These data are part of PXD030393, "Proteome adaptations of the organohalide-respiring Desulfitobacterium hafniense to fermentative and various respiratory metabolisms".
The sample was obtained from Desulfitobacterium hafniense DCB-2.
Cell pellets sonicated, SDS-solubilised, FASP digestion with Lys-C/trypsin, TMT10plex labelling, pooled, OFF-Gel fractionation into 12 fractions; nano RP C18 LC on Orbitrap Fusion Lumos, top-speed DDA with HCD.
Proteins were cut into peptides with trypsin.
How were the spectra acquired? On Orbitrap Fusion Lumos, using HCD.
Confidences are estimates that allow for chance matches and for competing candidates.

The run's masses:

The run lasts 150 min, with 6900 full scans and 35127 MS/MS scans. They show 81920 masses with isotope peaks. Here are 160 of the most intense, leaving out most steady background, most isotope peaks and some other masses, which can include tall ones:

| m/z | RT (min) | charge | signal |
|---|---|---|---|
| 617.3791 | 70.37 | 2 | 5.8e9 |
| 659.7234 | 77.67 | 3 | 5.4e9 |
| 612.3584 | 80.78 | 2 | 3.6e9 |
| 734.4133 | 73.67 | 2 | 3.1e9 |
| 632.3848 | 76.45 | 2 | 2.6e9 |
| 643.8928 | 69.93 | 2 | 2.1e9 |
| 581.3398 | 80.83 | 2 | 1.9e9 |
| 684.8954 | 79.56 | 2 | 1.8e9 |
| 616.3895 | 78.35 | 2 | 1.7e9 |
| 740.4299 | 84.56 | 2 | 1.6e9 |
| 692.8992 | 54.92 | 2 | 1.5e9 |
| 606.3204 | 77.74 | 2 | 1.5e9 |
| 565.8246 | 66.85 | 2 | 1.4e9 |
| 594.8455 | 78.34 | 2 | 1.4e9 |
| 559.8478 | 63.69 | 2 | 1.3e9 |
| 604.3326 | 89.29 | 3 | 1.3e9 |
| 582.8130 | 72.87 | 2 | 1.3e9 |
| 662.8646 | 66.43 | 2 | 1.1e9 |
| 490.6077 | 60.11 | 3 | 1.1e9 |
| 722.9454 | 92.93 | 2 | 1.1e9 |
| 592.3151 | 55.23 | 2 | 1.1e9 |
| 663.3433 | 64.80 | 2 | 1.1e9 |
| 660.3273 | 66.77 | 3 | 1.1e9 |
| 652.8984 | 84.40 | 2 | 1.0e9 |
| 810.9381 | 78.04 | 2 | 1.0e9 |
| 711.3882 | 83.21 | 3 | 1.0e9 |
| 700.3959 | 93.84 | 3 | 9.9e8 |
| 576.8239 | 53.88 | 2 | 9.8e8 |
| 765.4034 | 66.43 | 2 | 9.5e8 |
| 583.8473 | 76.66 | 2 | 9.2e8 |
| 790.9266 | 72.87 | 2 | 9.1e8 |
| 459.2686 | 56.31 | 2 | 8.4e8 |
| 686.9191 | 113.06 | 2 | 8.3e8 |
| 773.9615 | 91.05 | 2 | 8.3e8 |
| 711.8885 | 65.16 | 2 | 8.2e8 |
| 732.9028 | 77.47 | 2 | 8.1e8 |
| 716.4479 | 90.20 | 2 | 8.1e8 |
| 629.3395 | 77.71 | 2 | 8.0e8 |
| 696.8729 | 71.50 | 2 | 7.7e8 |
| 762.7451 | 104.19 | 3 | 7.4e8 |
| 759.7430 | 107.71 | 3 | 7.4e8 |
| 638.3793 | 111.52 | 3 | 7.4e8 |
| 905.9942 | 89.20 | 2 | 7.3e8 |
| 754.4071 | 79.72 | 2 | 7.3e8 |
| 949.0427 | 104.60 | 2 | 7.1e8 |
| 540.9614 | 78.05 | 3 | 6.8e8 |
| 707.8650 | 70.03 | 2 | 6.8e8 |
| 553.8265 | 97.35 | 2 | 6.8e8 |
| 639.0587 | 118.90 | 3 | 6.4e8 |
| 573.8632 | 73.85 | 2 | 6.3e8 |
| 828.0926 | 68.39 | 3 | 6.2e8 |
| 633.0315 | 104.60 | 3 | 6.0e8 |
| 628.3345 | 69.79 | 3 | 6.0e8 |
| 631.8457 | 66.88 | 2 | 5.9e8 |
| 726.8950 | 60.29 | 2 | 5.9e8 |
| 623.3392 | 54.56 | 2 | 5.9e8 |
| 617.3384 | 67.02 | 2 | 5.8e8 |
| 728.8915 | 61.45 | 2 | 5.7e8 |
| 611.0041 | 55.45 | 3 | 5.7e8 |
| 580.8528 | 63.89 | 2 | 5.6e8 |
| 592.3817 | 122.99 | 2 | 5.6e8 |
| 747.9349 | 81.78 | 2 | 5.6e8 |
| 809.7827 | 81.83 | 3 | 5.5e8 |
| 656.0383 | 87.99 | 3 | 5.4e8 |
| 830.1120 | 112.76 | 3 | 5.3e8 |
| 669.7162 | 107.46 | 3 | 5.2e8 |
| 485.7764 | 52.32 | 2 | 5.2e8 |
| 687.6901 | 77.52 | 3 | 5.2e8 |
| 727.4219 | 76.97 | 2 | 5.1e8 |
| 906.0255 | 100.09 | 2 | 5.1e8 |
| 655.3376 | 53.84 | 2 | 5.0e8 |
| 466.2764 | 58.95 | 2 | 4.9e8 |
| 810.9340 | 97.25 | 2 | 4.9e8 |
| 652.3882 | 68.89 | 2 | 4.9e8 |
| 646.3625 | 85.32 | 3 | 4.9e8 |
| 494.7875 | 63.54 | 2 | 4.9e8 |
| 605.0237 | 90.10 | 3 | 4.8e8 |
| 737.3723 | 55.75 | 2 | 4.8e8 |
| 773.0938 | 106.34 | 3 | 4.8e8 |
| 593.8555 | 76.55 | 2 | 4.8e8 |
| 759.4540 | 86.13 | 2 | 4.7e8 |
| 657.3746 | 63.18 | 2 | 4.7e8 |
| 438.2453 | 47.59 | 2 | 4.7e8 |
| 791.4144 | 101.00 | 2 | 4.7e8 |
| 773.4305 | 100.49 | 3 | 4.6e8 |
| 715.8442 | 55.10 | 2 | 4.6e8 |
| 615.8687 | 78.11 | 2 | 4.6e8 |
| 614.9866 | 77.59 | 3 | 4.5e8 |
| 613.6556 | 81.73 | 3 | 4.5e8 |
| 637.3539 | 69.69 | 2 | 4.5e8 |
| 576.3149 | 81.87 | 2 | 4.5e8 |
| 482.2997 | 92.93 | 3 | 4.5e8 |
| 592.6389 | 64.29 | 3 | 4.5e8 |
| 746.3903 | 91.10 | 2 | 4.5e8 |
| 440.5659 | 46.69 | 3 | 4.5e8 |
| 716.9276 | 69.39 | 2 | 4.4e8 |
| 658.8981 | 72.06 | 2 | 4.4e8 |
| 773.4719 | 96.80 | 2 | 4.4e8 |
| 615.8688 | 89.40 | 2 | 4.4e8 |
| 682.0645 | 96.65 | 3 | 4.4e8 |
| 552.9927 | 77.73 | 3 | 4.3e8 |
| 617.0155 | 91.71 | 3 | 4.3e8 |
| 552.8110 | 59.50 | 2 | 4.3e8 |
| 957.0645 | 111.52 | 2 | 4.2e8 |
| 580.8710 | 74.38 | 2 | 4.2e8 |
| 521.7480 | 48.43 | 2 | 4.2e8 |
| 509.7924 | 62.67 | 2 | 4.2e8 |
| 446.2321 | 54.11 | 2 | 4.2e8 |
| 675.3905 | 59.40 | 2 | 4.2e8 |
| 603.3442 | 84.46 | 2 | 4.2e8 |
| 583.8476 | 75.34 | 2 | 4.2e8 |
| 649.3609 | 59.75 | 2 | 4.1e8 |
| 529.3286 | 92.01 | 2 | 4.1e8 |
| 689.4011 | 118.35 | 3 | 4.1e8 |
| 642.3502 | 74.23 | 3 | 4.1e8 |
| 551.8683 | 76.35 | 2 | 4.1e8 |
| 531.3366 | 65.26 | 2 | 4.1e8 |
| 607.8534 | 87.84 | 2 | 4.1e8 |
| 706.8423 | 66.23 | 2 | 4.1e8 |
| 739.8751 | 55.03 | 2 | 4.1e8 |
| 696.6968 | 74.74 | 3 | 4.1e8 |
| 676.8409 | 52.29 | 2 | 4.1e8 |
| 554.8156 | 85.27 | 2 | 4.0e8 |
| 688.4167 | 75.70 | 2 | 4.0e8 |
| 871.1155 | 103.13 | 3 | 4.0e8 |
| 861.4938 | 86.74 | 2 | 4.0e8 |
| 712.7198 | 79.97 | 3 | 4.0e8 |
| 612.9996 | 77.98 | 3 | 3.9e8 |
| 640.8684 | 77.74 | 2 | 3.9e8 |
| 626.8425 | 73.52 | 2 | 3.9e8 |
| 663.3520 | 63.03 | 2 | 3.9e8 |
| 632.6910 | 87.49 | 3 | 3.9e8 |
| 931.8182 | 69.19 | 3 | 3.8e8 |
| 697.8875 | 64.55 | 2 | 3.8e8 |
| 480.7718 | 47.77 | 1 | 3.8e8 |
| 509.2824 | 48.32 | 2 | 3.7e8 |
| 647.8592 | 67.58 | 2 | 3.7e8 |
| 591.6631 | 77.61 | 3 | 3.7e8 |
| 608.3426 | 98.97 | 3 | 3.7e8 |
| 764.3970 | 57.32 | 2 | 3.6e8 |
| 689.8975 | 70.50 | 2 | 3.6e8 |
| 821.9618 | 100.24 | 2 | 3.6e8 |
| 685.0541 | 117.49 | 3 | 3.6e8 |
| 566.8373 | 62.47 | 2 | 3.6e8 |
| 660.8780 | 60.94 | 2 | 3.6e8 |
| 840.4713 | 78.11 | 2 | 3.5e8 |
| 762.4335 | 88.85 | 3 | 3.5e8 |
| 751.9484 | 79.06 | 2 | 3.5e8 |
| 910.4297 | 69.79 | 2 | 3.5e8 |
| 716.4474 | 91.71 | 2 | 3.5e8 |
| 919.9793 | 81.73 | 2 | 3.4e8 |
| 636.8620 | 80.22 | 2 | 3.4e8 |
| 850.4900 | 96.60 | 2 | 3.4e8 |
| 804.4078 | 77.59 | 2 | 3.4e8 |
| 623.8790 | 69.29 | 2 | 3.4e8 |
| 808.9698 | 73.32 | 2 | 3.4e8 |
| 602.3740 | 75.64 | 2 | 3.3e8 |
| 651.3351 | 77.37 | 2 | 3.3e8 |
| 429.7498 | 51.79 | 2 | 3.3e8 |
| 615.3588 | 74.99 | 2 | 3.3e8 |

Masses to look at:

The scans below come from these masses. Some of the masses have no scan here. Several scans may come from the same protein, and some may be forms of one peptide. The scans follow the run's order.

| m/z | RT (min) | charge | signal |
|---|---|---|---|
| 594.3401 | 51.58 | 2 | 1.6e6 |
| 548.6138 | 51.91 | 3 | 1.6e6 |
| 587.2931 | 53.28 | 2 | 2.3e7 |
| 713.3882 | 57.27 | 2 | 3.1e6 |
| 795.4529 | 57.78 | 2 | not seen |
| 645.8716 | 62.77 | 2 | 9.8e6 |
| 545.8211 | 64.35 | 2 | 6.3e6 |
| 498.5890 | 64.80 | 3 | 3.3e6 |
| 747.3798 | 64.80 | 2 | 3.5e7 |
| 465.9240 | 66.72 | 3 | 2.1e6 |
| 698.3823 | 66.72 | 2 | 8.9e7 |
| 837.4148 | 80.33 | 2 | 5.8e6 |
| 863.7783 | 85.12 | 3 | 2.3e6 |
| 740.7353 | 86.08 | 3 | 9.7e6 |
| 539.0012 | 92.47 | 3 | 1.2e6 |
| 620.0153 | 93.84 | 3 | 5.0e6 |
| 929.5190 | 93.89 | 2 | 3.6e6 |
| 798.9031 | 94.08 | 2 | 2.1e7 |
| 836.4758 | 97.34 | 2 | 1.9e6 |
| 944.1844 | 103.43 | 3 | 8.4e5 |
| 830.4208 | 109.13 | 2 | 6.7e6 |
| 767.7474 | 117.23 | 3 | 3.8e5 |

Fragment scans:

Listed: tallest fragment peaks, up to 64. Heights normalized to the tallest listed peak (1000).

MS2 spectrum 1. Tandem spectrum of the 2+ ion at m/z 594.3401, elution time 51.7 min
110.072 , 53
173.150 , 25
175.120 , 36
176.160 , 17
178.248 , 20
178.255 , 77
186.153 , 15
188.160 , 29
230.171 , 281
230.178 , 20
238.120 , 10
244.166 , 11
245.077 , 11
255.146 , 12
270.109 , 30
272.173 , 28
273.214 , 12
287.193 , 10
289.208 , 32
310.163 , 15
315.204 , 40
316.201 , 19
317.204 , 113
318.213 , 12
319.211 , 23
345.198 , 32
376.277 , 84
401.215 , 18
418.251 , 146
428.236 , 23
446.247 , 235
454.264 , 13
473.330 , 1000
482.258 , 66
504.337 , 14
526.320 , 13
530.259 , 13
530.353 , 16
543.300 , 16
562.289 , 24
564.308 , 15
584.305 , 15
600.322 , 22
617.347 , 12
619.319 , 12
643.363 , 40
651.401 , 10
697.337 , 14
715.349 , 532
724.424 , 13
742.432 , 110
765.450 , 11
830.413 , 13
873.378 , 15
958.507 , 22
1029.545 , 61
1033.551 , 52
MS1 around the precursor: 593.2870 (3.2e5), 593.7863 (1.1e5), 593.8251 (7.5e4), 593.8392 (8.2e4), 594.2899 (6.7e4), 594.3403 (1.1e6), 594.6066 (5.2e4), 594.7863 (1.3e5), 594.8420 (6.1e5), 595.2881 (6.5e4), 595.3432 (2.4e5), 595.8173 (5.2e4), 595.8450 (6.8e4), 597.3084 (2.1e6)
Call: (+229.16)-SEPGDPK(+229.16) (0.99)
Source protein: C_GCAxxG_C_C family protein (Dhaf_1199, B8G142)
Fragment matches:
y1	376.277
y2	473.330
y5	742.432
b1	317.204
b2	446.247
b3	543.300
b4	600.322
b5	715.349
y5-H2O	724.424
b2-H2O	428.236
b5-H2O	697.337
a1	289.208
a2	418.251
int. PGD	270.109
cleaved tag	230.171

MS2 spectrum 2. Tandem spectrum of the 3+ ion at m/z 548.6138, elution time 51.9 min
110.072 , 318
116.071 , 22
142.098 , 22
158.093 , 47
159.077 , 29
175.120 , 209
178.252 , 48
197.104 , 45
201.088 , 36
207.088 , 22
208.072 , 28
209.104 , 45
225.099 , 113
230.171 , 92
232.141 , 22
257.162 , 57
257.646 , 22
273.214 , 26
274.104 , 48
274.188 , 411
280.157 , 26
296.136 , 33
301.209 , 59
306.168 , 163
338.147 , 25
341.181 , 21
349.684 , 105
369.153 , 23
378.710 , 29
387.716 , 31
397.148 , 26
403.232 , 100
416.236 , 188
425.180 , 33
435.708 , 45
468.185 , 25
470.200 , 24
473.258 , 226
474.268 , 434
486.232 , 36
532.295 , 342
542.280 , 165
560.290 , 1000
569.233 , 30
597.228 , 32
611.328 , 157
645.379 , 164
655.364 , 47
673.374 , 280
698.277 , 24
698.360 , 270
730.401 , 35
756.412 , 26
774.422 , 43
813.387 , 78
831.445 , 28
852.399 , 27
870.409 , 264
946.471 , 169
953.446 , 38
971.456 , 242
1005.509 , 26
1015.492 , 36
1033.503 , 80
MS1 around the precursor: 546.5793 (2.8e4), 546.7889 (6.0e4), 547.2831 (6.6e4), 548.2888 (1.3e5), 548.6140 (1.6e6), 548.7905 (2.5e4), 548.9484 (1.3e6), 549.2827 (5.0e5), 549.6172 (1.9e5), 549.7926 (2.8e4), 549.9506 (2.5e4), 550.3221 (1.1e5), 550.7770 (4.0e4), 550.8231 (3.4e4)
Call: (+229.16)-ADGSITGDSHAEVR (0.99)
Source protein: Methylated-DNA/protein-cysteine methyltransferase (Dhaf_4686, B8FXT2)
Fragment matches:
y1	175.120
y2	274.188
y3	403.232
y4	474.268
y5	611.328
y5++	306.168
y6	698.360
y6++	349.684
y7	813.387
y8	870.409
y8++	435.708
y9	971.456
y9++	486.232
b1	301.209
b2	416.236
b3	473.258
b4	560.290
b5	673.374
b6	774.422
b7	831.445
b8	946.471
b9	1033.503
y1-NH3	158.093
y2-NH3	257.162
y8-H2O	852.399
y9-H2O	953.446
b4-H2O	542.280
b5-H2O	655.364
b6-H2O	756.412
b9-H2O	1015.492
a1	273.214
a4	532.295
a5	645.379
a9	1005.509
int. TG	159.077
int. SH-CO	197.104
int. AE	201.088
int. SH-H2O	207.088
int. HA	209.104
int. SH	225.099
int. TGD	274.104
int. SHA	296.136
int. HAE	338.147
int. GDSH	397.148
int. SHAE	425.180
imm H	110.072
cleaved tag	230.171

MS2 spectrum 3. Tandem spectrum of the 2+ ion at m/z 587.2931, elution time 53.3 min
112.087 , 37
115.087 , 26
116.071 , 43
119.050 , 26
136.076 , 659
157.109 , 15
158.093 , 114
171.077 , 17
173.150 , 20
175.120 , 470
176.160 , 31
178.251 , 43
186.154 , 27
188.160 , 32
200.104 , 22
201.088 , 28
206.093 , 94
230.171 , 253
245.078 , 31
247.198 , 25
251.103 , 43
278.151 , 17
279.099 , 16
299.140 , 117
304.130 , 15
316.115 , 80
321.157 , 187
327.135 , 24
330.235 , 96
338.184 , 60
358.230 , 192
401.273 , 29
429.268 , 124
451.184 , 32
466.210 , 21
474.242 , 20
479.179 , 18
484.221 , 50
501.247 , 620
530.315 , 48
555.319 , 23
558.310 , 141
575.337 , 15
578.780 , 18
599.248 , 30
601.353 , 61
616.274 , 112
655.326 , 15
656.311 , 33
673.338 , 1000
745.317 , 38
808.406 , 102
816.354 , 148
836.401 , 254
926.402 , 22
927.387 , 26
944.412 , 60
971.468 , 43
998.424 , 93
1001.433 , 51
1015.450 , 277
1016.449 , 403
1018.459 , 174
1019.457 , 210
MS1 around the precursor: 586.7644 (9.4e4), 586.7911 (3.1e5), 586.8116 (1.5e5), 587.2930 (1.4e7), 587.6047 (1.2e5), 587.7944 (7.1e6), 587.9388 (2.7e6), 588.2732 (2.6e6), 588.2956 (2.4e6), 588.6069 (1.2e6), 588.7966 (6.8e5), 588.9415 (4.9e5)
Call: (+229.16)-QAEDYYR (0.99)
Source protein: C_GCAxxG_C_C family protein (Dhaf_1199, B8G142)
Fragment matches:
y1	175.120
y2	338.184
y3	501.247
y4	616.274
y5	745.317
y6	816.354
b1	358.230
b2	429.268
b3	558.310
b4	673.338
b5	836.401
y1-H2O	157.109
y1-NH3	158.093
y2-NH3	321.157
y3-NH3	484.221
y4-NH3	599.248
b4-H2O	655.326
b4-NH3	656.311
a1	330.235
a2	401.273
a3	530.315
a5	808.406
parent-NH3++	578.780
int. AE	201.088
int. ED	245.078
int. DY-CO	251.103
int. DY	279.099
int. YY-CO	299.140
int. AED	316.115
int. YY	327.135
int. AEDY	479.179
imm R-NH3	112.087
imm Y	136.076
cleaved tag	230.171

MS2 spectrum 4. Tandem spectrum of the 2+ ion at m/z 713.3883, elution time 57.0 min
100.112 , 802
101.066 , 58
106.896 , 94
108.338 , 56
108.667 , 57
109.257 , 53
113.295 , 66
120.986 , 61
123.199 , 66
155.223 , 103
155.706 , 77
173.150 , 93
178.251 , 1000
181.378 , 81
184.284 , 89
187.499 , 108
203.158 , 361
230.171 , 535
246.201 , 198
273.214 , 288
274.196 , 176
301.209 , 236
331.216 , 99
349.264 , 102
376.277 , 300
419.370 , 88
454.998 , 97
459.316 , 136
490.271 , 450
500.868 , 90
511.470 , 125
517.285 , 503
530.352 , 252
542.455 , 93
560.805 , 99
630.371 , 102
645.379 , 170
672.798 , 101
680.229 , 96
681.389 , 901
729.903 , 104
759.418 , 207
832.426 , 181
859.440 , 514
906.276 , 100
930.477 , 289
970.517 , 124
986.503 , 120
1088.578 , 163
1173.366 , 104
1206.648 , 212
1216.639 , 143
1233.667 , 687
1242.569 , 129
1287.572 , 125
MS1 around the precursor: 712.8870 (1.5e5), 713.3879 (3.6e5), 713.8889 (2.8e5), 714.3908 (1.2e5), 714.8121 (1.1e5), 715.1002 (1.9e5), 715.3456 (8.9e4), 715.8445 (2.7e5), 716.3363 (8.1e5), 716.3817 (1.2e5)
Call: none found

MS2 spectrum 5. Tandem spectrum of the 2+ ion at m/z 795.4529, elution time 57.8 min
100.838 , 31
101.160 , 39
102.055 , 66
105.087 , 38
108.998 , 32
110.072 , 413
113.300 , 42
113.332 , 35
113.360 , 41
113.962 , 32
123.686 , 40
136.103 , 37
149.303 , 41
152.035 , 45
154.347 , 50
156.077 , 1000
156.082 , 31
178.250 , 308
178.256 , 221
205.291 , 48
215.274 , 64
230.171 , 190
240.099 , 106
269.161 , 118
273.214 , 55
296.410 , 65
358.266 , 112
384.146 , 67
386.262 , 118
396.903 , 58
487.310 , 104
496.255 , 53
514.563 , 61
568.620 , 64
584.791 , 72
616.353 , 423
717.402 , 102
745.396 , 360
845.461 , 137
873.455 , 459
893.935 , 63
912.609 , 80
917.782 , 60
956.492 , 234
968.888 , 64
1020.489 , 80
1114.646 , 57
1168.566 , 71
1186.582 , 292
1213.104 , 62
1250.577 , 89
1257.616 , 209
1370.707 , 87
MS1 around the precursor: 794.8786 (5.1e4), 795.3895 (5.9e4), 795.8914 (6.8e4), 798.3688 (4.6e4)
Call: not identified

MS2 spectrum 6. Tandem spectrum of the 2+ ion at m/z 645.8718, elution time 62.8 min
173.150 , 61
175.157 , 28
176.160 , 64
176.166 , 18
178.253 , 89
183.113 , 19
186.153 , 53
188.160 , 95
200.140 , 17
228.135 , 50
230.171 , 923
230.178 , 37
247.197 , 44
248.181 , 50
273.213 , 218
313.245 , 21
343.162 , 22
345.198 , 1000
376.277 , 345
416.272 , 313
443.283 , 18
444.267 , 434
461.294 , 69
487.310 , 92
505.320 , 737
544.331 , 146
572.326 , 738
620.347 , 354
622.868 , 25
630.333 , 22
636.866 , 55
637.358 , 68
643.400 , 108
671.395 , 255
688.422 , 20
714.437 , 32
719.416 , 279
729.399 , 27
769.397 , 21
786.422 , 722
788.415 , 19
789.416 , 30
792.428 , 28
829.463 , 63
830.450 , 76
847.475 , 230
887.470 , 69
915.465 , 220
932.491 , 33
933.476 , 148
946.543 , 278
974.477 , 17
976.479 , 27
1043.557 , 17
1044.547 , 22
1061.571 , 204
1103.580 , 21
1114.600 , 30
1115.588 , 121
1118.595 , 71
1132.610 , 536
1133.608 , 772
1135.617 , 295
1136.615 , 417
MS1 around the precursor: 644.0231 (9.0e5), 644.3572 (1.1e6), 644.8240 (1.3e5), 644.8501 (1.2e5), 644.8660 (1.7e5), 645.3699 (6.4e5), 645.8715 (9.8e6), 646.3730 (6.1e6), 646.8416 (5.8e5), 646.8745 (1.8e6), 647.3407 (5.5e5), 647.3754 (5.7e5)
Call: (+229.16)-DVQVDEK(+229.16) (0.99)
Source protein: Signal recognition particle protein (ffh, B8FRL7)
Fragment matches:
y1	376.277
y2	505.320
y3	620.347
y4	719.416
y5	847.475
y6	946.543
b1	345.198
b2	444.267
b3	572.326
b4	671.395
b5	786.422
b6	915.465
y2-H2O	487.310
y5-H2O	829.463
y5-NH3	830.450
b5-NH3	769.397
a2	416.272
a3	544.331
a4	643.400
a6	887.470
parent-H2O++	636.866
parent-NH3++	637.358
int. VQ-CO	200.140
int. VQ	228.135
int. QVD	343.162
cleaved tag	230.171

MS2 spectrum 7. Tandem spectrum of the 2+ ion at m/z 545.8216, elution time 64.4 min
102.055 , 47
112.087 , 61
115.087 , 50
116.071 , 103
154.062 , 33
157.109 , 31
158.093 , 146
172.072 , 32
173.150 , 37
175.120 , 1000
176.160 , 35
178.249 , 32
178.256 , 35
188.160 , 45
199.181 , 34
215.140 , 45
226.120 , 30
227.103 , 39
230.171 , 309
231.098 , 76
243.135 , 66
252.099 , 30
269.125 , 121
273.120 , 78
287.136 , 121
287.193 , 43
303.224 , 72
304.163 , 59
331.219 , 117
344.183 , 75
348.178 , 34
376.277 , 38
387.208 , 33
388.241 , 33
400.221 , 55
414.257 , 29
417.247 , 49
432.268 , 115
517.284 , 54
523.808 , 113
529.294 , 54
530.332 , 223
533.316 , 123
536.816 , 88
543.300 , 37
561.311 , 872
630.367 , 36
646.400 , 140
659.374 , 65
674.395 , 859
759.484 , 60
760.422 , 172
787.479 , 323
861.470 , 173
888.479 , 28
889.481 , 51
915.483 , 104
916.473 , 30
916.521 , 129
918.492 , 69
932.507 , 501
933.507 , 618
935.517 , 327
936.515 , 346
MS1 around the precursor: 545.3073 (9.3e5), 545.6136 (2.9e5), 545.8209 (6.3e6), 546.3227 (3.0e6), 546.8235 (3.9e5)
Call: (+229.16)-TTELIER (0.99)
Source protein: C_GCAxxG_C_C family protein (Dhaf_1199, B8G142)
Fragment matches:
y1	175.120
y2	304.163
y3	417.247
y4	530.332
y5	659.374
y6	760.422
b1	331.219
b2	432.268
b3	561.311
b4	674.395
b5	787.479
b6	916.521
y1-H2O	157.109
y1-NH3	158.093
y2-NH3	287.136
y3-NH3	400.221
b2-H2O	414.257
b3-H2O	543.300
a1	303.224
a3	533.316
a4	646.400
a5	759.484
parent-H2O++	536.816
int. EL-CO	215.140
int. TE	231.098
int. EL	243.135
int. TEL	344.183
imm E	102.055
imm R-NH3	112.087
cleaved tag	230.171

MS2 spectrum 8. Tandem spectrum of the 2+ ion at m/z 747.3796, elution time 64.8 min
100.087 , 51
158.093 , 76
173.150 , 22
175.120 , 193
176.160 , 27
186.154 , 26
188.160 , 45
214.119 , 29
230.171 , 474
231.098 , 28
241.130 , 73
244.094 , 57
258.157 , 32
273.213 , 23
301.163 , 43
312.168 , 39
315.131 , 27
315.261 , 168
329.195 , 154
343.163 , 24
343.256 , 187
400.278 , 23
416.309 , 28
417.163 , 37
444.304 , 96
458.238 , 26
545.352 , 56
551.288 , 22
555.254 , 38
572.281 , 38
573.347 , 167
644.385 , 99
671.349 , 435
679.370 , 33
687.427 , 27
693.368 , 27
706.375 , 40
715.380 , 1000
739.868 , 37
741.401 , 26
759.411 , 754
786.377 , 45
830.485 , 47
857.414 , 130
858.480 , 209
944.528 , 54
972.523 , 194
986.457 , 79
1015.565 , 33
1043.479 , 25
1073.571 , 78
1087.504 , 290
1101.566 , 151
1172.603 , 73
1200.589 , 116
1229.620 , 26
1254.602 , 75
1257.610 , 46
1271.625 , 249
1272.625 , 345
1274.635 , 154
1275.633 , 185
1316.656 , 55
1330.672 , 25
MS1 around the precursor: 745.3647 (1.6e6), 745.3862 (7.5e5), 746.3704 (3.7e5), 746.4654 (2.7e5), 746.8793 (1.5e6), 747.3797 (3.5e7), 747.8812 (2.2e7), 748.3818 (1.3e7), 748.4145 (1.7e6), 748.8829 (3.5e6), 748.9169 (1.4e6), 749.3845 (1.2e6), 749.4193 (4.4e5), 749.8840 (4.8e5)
Call: (+229.16)-LTEADVNEAM(+15.99)R (0.99)
Source protein: Signal recognition particle protein (ffh, B8FRL7)
Fragment matches:
y1	175.120
b1	343.256
b2	444.304
b3	573.347
b4	644.385
b5	759.411
b6	858.480
b7	972.523
b8	1101.566
b9	1172.603
y1-NH3	158.093
y2-CH4SO	258.157
y3-CH4SO	329.195
y4-CH4SO	458.238
y5-CH4SO	572.281
y6-CH4SO	671.349
y7-CH4SO	786.377
y8-CH4SO	857.414
y9-CH4SO	986.457
y10-CH4SO	1087.504
b5-H2O	741.401
a1	315.261
a2	416.309
a3	545.352
a6	830.485
a7	944.528
a8	1073.571
parent-CH4SO++	715.380
int. NEA	315.131
int. VNE	343.163
int. TEAD	417.163
cleaved tag	230.171

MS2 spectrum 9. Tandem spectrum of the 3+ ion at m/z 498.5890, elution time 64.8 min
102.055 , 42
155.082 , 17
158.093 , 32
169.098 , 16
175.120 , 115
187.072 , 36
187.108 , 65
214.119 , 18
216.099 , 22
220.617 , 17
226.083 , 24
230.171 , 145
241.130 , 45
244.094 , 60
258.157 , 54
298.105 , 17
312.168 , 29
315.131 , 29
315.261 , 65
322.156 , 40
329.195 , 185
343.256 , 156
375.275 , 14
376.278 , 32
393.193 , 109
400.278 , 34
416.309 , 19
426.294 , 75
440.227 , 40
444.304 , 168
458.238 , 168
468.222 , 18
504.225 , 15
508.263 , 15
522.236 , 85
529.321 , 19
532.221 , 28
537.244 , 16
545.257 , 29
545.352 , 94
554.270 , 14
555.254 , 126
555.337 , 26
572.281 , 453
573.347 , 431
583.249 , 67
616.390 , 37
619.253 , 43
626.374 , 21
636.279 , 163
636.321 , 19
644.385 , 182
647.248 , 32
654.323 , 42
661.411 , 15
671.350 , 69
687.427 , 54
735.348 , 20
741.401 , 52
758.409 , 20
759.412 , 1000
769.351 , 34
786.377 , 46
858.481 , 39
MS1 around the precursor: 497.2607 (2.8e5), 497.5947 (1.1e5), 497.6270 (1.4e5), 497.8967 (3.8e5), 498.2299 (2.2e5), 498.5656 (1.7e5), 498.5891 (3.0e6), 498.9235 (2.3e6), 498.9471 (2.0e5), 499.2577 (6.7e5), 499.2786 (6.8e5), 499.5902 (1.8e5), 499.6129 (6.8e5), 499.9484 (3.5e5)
The same neutral mass as scan 8, at another charge and at about the same time. The peaks in common include scan 8's b1, b2, b3, b4, b5, b6 and y1.
Call: (+229.16)-LTEADVNEAM(+15.99)R (0.99)
Source protein: Signal recognition particle protein (ffh, B8FRL7)
Fragment matches:
y1	175.120
y2	322.156
y3	393.193
y4	522.236
y5	636.279
y6	735.348
b1	343.256
b2	444.304
b3	573.347
b4	644.385
b5	759.412
b6	858.481
y1-NH3	158.093
y2-CH4SO	258.157
y3-CH4SO	329.195
y4-CH4SO	458.238
y4-H2O	504.225
y5-CH4SO	572.281
y5-NH3	619.253
y6-CH4SO	671.350
y7-CH4SO	786.377
b2-H2O	426.294
b3-H2O	555.337
b4-H2O	626.374
b5-H2O	741.401
a1	315.261
a2	416.309
a3	545.352
a4	616.390
int. AD	187.072
int. VN	214.119
int. NE-CO	216.099
int. NE-H2O	226.083
int. NE	244.094
int. NEA	315.131
imm E	102.055
cleaved tag	230.171

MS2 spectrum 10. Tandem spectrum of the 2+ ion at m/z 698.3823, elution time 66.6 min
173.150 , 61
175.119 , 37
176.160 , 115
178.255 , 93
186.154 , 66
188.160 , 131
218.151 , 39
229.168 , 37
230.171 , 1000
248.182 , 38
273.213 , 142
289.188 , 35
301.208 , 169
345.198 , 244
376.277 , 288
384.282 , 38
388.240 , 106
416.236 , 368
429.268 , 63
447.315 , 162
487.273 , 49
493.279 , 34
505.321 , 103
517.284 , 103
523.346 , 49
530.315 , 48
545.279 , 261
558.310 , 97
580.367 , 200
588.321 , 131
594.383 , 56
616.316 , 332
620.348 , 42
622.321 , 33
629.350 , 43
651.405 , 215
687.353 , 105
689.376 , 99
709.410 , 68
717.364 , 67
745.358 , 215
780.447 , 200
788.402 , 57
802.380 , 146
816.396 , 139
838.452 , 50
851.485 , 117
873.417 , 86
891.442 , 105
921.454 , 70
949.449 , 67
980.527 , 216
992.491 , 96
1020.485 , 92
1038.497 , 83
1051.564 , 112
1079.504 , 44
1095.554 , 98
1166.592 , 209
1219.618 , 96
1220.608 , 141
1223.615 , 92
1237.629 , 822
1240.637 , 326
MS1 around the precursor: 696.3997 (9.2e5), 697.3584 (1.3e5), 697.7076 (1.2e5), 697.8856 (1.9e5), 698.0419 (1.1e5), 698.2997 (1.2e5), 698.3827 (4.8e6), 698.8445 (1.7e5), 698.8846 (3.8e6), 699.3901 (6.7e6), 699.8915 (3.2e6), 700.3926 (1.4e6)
Call: (+229.16)-AQEAFDEK(+229.16) (0.99)
Source protein: Signal recognition particle protein (ffh, B8FRL7)
Fragment matches:
y1	376.277
y2	505.321
y3	620.348
y5	838.452
y7	1095.554
b1	301.208
b2	429.268
b3	558.310
b4	629.350
b6	891.442
b7	1020.485
a1	273.213
a3	530.315
a7	992.491
parent-H2O++	689.376
cleaved tag	230.171

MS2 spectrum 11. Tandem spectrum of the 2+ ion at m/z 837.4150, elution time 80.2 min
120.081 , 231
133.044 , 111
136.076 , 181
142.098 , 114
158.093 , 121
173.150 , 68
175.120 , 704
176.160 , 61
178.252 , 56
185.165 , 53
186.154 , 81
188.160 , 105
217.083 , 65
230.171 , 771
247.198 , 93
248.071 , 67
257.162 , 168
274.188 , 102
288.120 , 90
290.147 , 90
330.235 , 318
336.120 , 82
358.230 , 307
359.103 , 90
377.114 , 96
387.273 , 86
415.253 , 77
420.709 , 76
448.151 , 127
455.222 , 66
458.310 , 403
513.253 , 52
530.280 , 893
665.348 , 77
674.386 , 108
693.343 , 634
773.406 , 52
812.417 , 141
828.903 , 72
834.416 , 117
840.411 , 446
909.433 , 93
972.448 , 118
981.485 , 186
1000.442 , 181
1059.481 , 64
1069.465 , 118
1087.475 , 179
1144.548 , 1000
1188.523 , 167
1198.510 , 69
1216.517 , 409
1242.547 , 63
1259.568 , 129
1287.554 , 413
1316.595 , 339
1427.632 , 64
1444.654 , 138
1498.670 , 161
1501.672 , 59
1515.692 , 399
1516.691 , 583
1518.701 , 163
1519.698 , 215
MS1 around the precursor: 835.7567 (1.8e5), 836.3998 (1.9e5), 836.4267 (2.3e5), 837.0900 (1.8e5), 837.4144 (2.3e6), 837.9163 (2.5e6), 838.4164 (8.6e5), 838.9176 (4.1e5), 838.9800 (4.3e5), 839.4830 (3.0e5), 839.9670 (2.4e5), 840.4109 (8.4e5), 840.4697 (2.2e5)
Call: (+229.16)-QGDYFC(+57.02)SEAIVR (0.99)
Source protein: C_GCAxxG_C_C family protein (Dhaf_1199, B8G142)
Fragment matches:
y1	175.120
y2	274.188
y3	387.273
y4	458.310
y6	674.386
y7	834.416
y8	981.485
y9	1144.548
y10	1259.568
y11	1316.595
b1	358.230
b2	415.253
b3	530.280
b4	693.343
b5	840.411
b6	1000.442
b7	1087.475
b8	1216.517
b9	1287.554
y1-NH3	158.093
y2-NH3	257.162
y10-NH3	1242.547
b3-NH3	513.253
b7-H2O	1069.465
b8-H2O	1198.510
a1	330.235
a4	665.348
a5	812.417
a6	972.448
a7	1059.481
a8	1188.523
parent-NH3++	828.903
int. SE	217.083
int. C(+57.02)S	248.071
int. SEA	288.120
int. GDY	336.120
int. C(+57.02)SE-H2O	359.103
int. C(+57.02)SE	377.114
int. C(+57.02)SEA	448.151
imm F	120.081
imm C(cam)	133.044
imm Y	136.076
cleaved tag	230.171

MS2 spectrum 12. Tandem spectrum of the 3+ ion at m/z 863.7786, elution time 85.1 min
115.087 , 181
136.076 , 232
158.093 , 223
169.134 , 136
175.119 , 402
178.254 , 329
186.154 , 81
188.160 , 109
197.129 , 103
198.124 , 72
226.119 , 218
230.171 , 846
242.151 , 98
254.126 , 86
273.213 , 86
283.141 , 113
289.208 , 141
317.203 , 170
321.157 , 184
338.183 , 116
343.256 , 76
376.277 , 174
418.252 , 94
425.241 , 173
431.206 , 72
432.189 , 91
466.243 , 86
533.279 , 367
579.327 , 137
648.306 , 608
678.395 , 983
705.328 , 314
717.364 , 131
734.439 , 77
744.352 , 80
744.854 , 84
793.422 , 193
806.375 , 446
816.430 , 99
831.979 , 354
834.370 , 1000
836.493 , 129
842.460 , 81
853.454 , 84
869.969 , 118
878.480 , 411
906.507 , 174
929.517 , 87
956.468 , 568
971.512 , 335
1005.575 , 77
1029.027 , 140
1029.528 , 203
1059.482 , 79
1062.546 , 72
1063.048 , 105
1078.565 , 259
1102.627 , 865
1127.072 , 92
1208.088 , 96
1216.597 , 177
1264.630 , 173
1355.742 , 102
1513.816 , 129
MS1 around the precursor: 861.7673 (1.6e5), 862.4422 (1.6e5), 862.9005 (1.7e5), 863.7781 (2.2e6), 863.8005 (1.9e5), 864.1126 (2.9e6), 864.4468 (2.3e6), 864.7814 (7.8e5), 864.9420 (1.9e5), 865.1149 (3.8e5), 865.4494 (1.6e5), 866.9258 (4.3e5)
Call: (+229.16)-STDDGEPQGTGGRPVLDVLQYR (0.99)
Source protein: YigZ family protein (Dhaf_3065, B8G027)
Fragment matches:
y1	175.119
y2	338.183
y3	466.243
y4	579.327
y5	678.395
y6	793.422
y7	906.507
y8	1005.575
y9	1102.627
y16++	878.480
y18++	971.512
y19++	1029.027
b1	317.203
b2	418.252
b3	533.279
b4	648.306
b5	705.328
b6	834.370
b8	1059.482
b13++	744.352
b17++	956.468
b19++	1062.546
y1-NH3	158.093
y2-NH3	321.157
y12-NH3	1355.742
y14-NH3	1513.816
y16-NH3++	869.969
a1	289.208
a6	806.375
int. PV-CO	169.134
int. PV	197.129
int. PQ-CO	198.124
int. PQ	226.119
int. LQ	242.151
int. PQG	283.141
int. PVLD	425.241
imm Y	136.076
cleaved tag	230.171
b13++ isotope	744.854
y19++ isotope	1029.528
b19++ isotope	1063.048

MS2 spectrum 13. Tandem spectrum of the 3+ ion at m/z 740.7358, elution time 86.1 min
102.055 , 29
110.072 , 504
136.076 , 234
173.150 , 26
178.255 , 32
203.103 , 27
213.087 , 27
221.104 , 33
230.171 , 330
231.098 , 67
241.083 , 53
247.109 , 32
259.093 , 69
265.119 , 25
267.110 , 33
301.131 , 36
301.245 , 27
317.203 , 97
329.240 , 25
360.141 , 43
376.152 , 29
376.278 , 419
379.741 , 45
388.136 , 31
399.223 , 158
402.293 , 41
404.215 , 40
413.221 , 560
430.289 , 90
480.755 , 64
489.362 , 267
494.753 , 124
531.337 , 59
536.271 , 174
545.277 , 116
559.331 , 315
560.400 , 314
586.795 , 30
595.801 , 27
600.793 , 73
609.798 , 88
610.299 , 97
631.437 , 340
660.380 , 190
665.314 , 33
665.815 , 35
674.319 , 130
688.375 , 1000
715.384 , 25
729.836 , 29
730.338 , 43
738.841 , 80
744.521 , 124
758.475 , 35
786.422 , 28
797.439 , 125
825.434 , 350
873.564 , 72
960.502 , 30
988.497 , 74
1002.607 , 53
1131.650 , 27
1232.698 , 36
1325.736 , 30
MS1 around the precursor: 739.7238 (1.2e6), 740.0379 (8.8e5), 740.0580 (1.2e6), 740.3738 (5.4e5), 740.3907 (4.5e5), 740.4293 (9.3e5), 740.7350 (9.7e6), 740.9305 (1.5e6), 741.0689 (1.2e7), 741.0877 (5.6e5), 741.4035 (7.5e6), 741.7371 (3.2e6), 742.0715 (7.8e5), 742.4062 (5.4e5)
Call: none found

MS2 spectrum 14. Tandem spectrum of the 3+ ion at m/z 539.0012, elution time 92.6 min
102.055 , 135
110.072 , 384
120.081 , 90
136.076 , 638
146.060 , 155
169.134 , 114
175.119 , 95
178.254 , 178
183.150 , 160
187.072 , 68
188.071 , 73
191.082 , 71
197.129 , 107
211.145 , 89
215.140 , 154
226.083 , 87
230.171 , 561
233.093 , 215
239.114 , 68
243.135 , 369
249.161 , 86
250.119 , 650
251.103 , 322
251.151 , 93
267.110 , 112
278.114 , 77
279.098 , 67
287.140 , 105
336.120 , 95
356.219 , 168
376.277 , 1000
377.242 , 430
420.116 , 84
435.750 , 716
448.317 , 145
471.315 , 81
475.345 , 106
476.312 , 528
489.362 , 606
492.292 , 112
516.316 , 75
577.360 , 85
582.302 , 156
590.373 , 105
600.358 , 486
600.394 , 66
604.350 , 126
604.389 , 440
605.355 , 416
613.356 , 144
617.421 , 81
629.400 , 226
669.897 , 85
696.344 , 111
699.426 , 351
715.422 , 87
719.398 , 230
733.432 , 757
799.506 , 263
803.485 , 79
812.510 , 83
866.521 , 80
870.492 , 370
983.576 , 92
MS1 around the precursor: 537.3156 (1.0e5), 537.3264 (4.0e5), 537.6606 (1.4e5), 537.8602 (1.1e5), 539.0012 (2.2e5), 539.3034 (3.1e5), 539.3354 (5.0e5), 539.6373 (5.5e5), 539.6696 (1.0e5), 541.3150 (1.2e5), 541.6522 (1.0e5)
Call: (+229.16)-QLEVLGEQIK(+229.16) (0.99)
Source protein: Signal recognition particle protein (ffh, B8FRL7)
Fragment matches:
y1	376.277
y2	489.362
y3	617.421
y5	803.485
b2	471.315
b3	600.358
b4	699.426
b5	812.510
y3-NH3	600.394
imm E	102.055
cleaved tag	230.171

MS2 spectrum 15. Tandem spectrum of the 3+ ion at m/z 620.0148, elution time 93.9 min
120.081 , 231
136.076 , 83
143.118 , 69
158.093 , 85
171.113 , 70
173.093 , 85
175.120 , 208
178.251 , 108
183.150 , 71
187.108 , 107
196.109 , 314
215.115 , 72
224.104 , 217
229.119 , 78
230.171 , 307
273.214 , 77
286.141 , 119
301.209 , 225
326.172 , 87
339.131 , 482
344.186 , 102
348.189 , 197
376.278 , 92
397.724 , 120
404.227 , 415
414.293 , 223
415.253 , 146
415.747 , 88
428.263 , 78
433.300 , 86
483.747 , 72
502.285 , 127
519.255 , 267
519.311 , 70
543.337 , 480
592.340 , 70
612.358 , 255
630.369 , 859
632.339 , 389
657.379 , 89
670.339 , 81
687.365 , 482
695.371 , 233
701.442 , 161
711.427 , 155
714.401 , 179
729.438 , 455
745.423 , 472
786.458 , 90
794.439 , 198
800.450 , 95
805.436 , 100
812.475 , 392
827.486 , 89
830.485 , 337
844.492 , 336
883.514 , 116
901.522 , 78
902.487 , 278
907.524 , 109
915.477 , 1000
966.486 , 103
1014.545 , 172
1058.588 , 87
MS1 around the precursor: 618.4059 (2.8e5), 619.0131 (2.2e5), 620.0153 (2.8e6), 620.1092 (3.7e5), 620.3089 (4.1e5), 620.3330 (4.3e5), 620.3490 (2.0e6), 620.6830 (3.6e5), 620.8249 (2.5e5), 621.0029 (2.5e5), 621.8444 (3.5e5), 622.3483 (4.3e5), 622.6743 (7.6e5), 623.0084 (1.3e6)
Call: (+229.16)-ANSQGLDVVIIDTAGR (0.99)
Source protein: Signal recognition particle protein (ffh, B8FRL7)
Fragment matches:
y1	175.120
y4	404.227
y5	519.255
y6	632.339
y7	745.423
y8	844.492
y10	1058.588
b1	301.209
b2	415.253
b3	502.285
b5	687.365
b6	800.450
b7	915.477
b8	1014.545
y1-NH3	158.093
y2-NH3	215.115
b5-NH3	670.339
a1	273.214
int. GLD	286.141
cleaved tag	230.171

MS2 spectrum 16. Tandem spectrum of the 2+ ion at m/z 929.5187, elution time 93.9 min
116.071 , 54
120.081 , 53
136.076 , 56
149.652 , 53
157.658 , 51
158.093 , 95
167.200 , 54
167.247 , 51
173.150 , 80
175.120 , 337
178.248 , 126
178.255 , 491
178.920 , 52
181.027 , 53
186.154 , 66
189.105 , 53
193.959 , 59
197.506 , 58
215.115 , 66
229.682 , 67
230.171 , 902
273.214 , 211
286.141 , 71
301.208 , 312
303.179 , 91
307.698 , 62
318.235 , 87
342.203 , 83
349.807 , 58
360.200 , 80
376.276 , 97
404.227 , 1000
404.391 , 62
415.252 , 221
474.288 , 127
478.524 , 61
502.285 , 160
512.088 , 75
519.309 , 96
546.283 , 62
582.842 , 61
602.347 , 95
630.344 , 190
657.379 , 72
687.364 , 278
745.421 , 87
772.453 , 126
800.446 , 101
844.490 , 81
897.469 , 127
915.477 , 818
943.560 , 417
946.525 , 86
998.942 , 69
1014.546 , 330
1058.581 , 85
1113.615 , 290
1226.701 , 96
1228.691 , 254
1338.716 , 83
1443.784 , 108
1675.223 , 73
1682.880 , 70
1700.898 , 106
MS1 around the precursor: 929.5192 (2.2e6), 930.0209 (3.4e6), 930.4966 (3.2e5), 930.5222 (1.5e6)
Same neutral mass as scan 15, at another charge and at about the same time. Shared peaks include scan 15's b6, b7, b8, y1, y4, y7, y8 and y10.
Call: (+229.16)-ANSQGLDVVIIDTAGR (0.99)
Source protein: Signal recognition particle protein (ffh, B8FRL7)
Fragment matches:
y1	175.120
y3	303.179
y4	404.227
y7	745.421
y8	844.490
y9	943.560
y10	1058.581
y12	1228.691
y14	1443.784
b1	301.208
b2	415.252
b3	502.285
b4	630.344
b5	687.364
b6	800.446
b7	915.477
b8	1014.546
b9	1113.615
b10	1226.701
y1-NH3	158.093
y2-NH3	215.115
b7-H2O	897.469
a1	273.214
a3	474.288
a4	602.347
a6	772.453
int. GLD	286.141
int. IID	342.203
cleaved tag	230.171

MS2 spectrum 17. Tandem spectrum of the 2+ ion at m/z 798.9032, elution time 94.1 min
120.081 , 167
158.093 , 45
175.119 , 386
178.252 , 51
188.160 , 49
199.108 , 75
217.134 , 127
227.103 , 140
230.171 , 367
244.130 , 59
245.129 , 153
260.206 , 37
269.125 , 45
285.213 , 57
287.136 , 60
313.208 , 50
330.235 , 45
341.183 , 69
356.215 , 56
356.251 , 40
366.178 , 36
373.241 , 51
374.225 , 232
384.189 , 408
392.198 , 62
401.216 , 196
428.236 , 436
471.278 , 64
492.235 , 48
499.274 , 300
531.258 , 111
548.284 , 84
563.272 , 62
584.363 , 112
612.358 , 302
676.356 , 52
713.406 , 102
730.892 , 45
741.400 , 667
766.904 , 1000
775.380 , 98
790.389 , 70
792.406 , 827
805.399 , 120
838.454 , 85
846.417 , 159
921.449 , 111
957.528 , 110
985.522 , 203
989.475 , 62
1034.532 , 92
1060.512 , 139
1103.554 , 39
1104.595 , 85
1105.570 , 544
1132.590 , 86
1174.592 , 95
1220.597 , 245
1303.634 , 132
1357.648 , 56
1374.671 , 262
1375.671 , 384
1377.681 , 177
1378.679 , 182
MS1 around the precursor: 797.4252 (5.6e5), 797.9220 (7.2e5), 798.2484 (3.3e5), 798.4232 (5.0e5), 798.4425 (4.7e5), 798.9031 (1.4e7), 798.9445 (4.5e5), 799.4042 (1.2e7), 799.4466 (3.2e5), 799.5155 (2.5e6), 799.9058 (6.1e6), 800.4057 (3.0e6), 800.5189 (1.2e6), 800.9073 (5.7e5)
Call: (+229.16)-M(+15.99)DAIEPFFPER (0.99)
Source protein: Signal recognition particle protein (ffh, B8FRL7)
Fragment matches:
y1	175.119
y3	401.216
y4	548.284
y6	792.406
y7	921.449
y8	1034.532
y9	1105.570
y10	1220.597
b2	492.235
b3	563.272
b4	676.356
b5	805.399
y1-NH3	158.093
y2-NH3	287.136
y3-NH3	384.189
y4-NH3	531.258
y6-NH3	775.380
b2-CH4SO	428.236
b3-CH4SO	499.274
b4-CH4SO	612.358
b5-CH4SO	741.400
b6-CH4SO	838.454
b7-CH4SO	985.522
b8-CH4SO	1132.590
parent-CH4SO++	766.904
parent-NH3++	790.389
int. PFF	392.198
imm F	120.081
cleaved tag	230.171

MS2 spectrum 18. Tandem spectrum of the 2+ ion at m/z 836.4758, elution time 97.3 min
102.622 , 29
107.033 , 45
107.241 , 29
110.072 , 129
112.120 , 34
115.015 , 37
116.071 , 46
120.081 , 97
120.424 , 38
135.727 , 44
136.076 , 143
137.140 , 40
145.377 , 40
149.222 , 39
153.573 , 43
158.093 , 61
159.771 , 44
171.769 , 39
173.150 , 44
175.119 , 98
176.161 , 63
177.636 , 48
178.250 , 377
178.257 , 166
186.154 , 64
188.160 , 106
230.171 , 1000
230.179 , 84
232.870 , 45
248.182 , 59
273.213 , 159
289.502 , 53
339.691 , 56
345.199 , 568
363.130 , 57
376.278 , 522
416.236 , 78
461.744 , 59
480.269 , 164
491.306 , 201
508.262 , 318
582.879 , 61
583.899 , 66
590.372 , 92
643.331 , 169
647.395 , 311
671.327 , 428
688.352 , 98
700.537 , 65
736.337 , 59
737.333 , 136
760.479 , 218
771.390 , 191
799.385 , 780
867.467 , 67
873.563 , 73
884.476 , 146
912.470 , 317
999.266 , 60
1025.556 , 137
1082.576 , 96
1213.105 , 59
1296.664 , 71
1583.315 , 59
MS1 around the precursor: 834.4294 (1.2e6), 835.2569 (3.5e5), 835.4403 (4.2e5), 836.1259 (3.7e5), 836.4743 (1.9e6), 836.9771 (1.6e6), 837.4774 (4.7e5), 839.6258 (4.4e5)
Call: (+229.16)-DYYQILGVDK(+229.16) (0.99)
Source protein: Chaperone DnaJ domain protein (Dhaf_2533, B8FUE6)
Fragment matches:
y1	376.278
y2	491.306
y3	590.372
y4	647.395
y5	760.479
y6	873.563
b1	345.199
b2	508.262
b3	671.327
b4	799.385
b5	912.470
b6	1025.556
b7	1082.576
b9	1296.664
a2	480.269
a3	643.331
a4	771.390
a5	884.476
imm Y	136.076
cleaved tag	230.171

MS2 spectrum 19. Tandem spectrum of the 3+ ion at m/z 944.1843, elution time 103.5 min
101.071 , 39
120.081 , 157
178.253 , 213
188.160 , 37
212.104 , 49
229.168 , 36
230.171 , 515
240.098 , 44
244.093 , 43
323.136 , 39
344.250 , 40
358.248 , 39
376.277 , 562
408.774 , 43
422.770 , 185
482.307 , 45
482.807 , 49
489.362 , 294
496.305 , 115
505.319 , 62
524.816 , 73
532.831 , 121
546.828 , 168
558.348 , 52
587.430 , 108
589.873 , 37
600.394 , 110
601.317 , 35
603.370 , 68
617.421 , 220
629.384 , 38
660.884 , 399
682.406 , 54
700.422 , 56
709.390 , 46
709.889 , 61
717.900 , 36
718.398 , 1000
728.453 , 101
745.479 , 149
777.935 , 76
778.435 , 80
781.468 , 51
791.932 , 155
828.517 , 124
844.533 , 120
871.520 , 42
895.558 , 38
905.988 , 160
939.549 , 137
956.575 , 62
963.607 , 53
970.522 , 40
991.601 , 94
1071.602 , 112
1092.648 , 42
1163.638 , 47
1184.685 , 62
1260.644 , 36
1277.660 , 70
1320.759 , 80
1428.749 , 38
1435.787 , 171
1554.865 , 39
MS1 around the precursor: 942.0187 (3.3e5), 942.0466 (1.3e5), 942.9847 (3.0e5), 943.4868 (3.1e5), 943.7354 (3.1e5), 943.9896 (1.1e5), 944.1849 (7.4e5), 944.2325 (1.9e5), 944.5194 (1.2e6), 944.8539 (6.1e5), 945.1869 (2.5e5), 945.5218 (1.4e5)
Call: (+229.16)-K(+229.16)QEFTLDDFLDQM(+15.99)QQLK(+229.16) (0.99)
Source protein: Signal recognition particle protein (ffh, B8FRL7)
Fragment matches:
y1	376.277
y2	489.362
y3	617.421
y4	745.479
b1	587.430
b2++	358.248
b3	844.533
b3++	422.770
b4	991.601
b4++	496.305
b5	1092.648
b5++	546.828
b6++	603.370
b7	1320.759
b7++	660.884
b8	1435.787
b8++	718.398
b9++	791.932
b11++	905.988
y3-NH3	600.394
y4-NH3	728.453
y5-CH4SO	828.517
y6-CH4SO	956.575
y7-CH4SO	1071.602
y8-CH4SO	1184.685
b8-H2O++	709.390
b8-NH3++	709.889
a4	963.607
int. DQ	244.093
imm Q	101.071
imm F	120.081
cleaved tag	230.171

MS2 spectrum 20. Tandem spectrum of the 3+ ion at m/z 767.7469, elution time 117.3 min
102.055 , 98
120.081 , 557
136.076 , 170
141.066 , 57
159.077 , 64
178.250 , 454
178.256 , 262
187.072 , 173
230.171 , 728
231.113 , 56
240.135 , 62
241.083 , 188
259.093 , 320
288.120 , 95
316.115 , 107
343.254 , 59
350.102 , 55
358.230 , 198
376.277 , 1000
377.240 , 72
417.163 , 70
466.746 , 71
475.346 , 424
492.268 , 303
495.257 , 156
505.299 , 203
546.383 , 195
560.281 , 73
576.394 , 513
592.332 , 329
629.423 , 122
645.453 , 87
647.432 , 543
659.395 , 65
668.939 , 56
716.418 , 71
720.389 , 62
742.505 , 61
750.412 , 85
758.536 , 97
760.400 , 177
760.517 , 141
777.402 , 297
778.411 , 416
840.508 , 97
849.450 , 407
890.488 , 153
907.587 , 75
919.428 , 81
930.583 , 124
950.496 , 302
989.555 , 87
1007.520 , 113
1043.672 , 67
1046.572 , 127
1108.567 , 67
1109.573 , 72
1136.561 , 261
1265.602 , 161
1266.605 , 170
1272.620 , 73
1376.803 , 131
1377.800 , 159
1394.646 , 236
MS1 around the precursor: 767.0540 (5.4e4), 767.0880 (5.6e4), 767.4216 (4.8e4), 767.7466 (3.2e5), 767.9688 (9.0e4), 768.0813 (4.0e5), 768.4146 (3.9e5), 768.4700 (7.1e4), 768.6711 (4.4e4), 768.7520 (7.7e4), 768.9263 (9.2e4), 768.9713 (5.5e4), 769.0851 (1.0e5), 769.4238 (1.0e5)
Call: (+229.16)-QFSWATGEEEFLATVK(+229.16) (0.99)
Source protein: YigZ family protein (Dhaf_3065, B8G027)
Fragment matches:
y1	376.277
y2	475.346
y3	576.394
y4	647.432
y5	760.517
y6	907.587
b1	358.230
b2	505.299
b3	592.332
b4	778.411
b5	849.450
b6	950.496
b7	1007.520
b8	1136.561
b9	1265.602
b10	1394.646
y4-H2O	629.423
y5-H2O	742.505
b4-H2O	760.400
a4	750.412
a8	1108.567
int. TG-H2O	141.066
int. TG	159.077
int. GE	187.072
int. EE-H2O	241.083
int. EE	259.093
int. TGE	288.120
int. GEE	316.115
int. TGEE	417.163
imm E	102.055
imm F	120.081
cleaved tag	230.171
a8 isotope	1109.573
b9 isotope	1266.605
Probable co-eluting peptide: (+229.16)-FDIGDIVGIK(+229.16)/2 at m/z 767.97, with b2 492.268, y3 546.383, y4 645.453, y5 758.536, b5 777.402, b6 890.488, y7 930.583, b7 989.555, y8 1043.672, b8 1046.572

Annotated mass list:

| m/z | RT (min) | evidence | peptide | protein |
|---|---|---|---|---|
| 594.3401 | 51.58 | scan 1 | (+229.16)-SEPGDPK(+229.16) | C_GCAxxG_C_C family protein (B8G142) |
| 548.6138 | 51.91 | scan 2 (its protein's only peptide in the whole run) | (+229.16)-ADGSITGDSHAEVR | Methylated-DNA/protein-cysteine methyltransferase (B8FXT2) (rests on one peptide) |
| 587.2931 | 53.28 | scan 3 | (+229.16)-QAEDYYR | C_GCAxxG_C_C family protein (B8G142) |
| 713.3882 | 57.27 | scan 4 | no label | - |
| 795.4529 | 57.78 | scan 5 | no label | - |
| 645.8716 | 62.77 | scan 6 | (+229.16)-DVQVDEK(+229.16) | ffh |
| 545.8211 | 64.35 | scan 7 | (+229.16)-TTELIER | C_GCAxxG_C_C family protein (B8G142) |
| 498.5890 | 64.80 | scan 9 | (+229.16)-LTEADVNEAM(+15.99)R | ffh |
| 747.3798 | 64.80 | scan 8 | (+229.16)-LTEADVNEAM(+15.99)R | ffh |
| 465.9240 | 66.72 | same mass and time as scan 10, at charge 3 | (+229.16)-AQEAFDEK(+229.16) | ffh |
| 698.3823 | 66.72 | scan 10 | (+229.16)-AQEAFDEK(+229.16) | ffh |
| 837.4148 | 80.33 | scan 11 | (+229.16)-QGDYFC(+57.02)SEAIVR | C_GCAxxG_C_C family protein (B8G142) |
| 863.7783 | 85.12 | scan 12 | (+229.16)-STDDGEPQGTGGRPVLDVLQYR | YigZ family protein (B8G027) |
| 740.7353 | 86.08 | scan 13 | no label | - |
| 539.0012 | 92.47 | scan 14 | (+229.16)-QLEVLGEQIK(+229.16) | ffh |
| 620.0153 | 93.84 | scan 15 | (+229.16)-ANSQGLDVVIIDTAGR | ffh |
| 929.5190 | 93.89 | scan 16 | (+229.16)-ANSQGLDVVIIDTAGR | ffh |
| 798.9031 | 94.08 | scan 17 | (+229.16)-M(+15.99)DAIEPFFPER | ffh |
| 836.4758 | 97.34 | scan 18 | (+229.16)-DYYQILGVDK(+229.16) | Chaperone DnaJ domain protein (B8FUE6) |
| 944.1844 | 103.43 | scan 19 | (+229.16)-K(+229.16)QEFTLDDFLDQM(+15.99)QQLK(+229.16) | ffh |
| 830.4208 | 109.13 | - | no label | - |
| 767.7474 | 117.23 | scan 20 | (+229.16)-QFSWATGEEEFLATVK(+229.16) | YigZ family protein (B8G027) |

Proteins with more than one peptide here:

- Scans 1, 3, 7 and 11: 4 peptides of C_GCAxxG_C_C family protein (Dhaf_1199, B8G142). These scans cover residues 22-40, 89-95 and 148-154 of its 160 residues.
- Scans 6, 8, 9, 10, 14, 15, 16, 17 and 19: 7 peptides of Signal recognition particle protein (ffh, B8FRL7). These scans cover residues 22-32, 146-155, 177-192, 277-287, 305-312, 323-339 and 360-366 of its 453 residues.
- Scans 12 and 20: 2 peptides of YigZ family protein (Dhaf_3065, B8G027). These scans cover residues 66-87 and 154-169 of its 210 residues.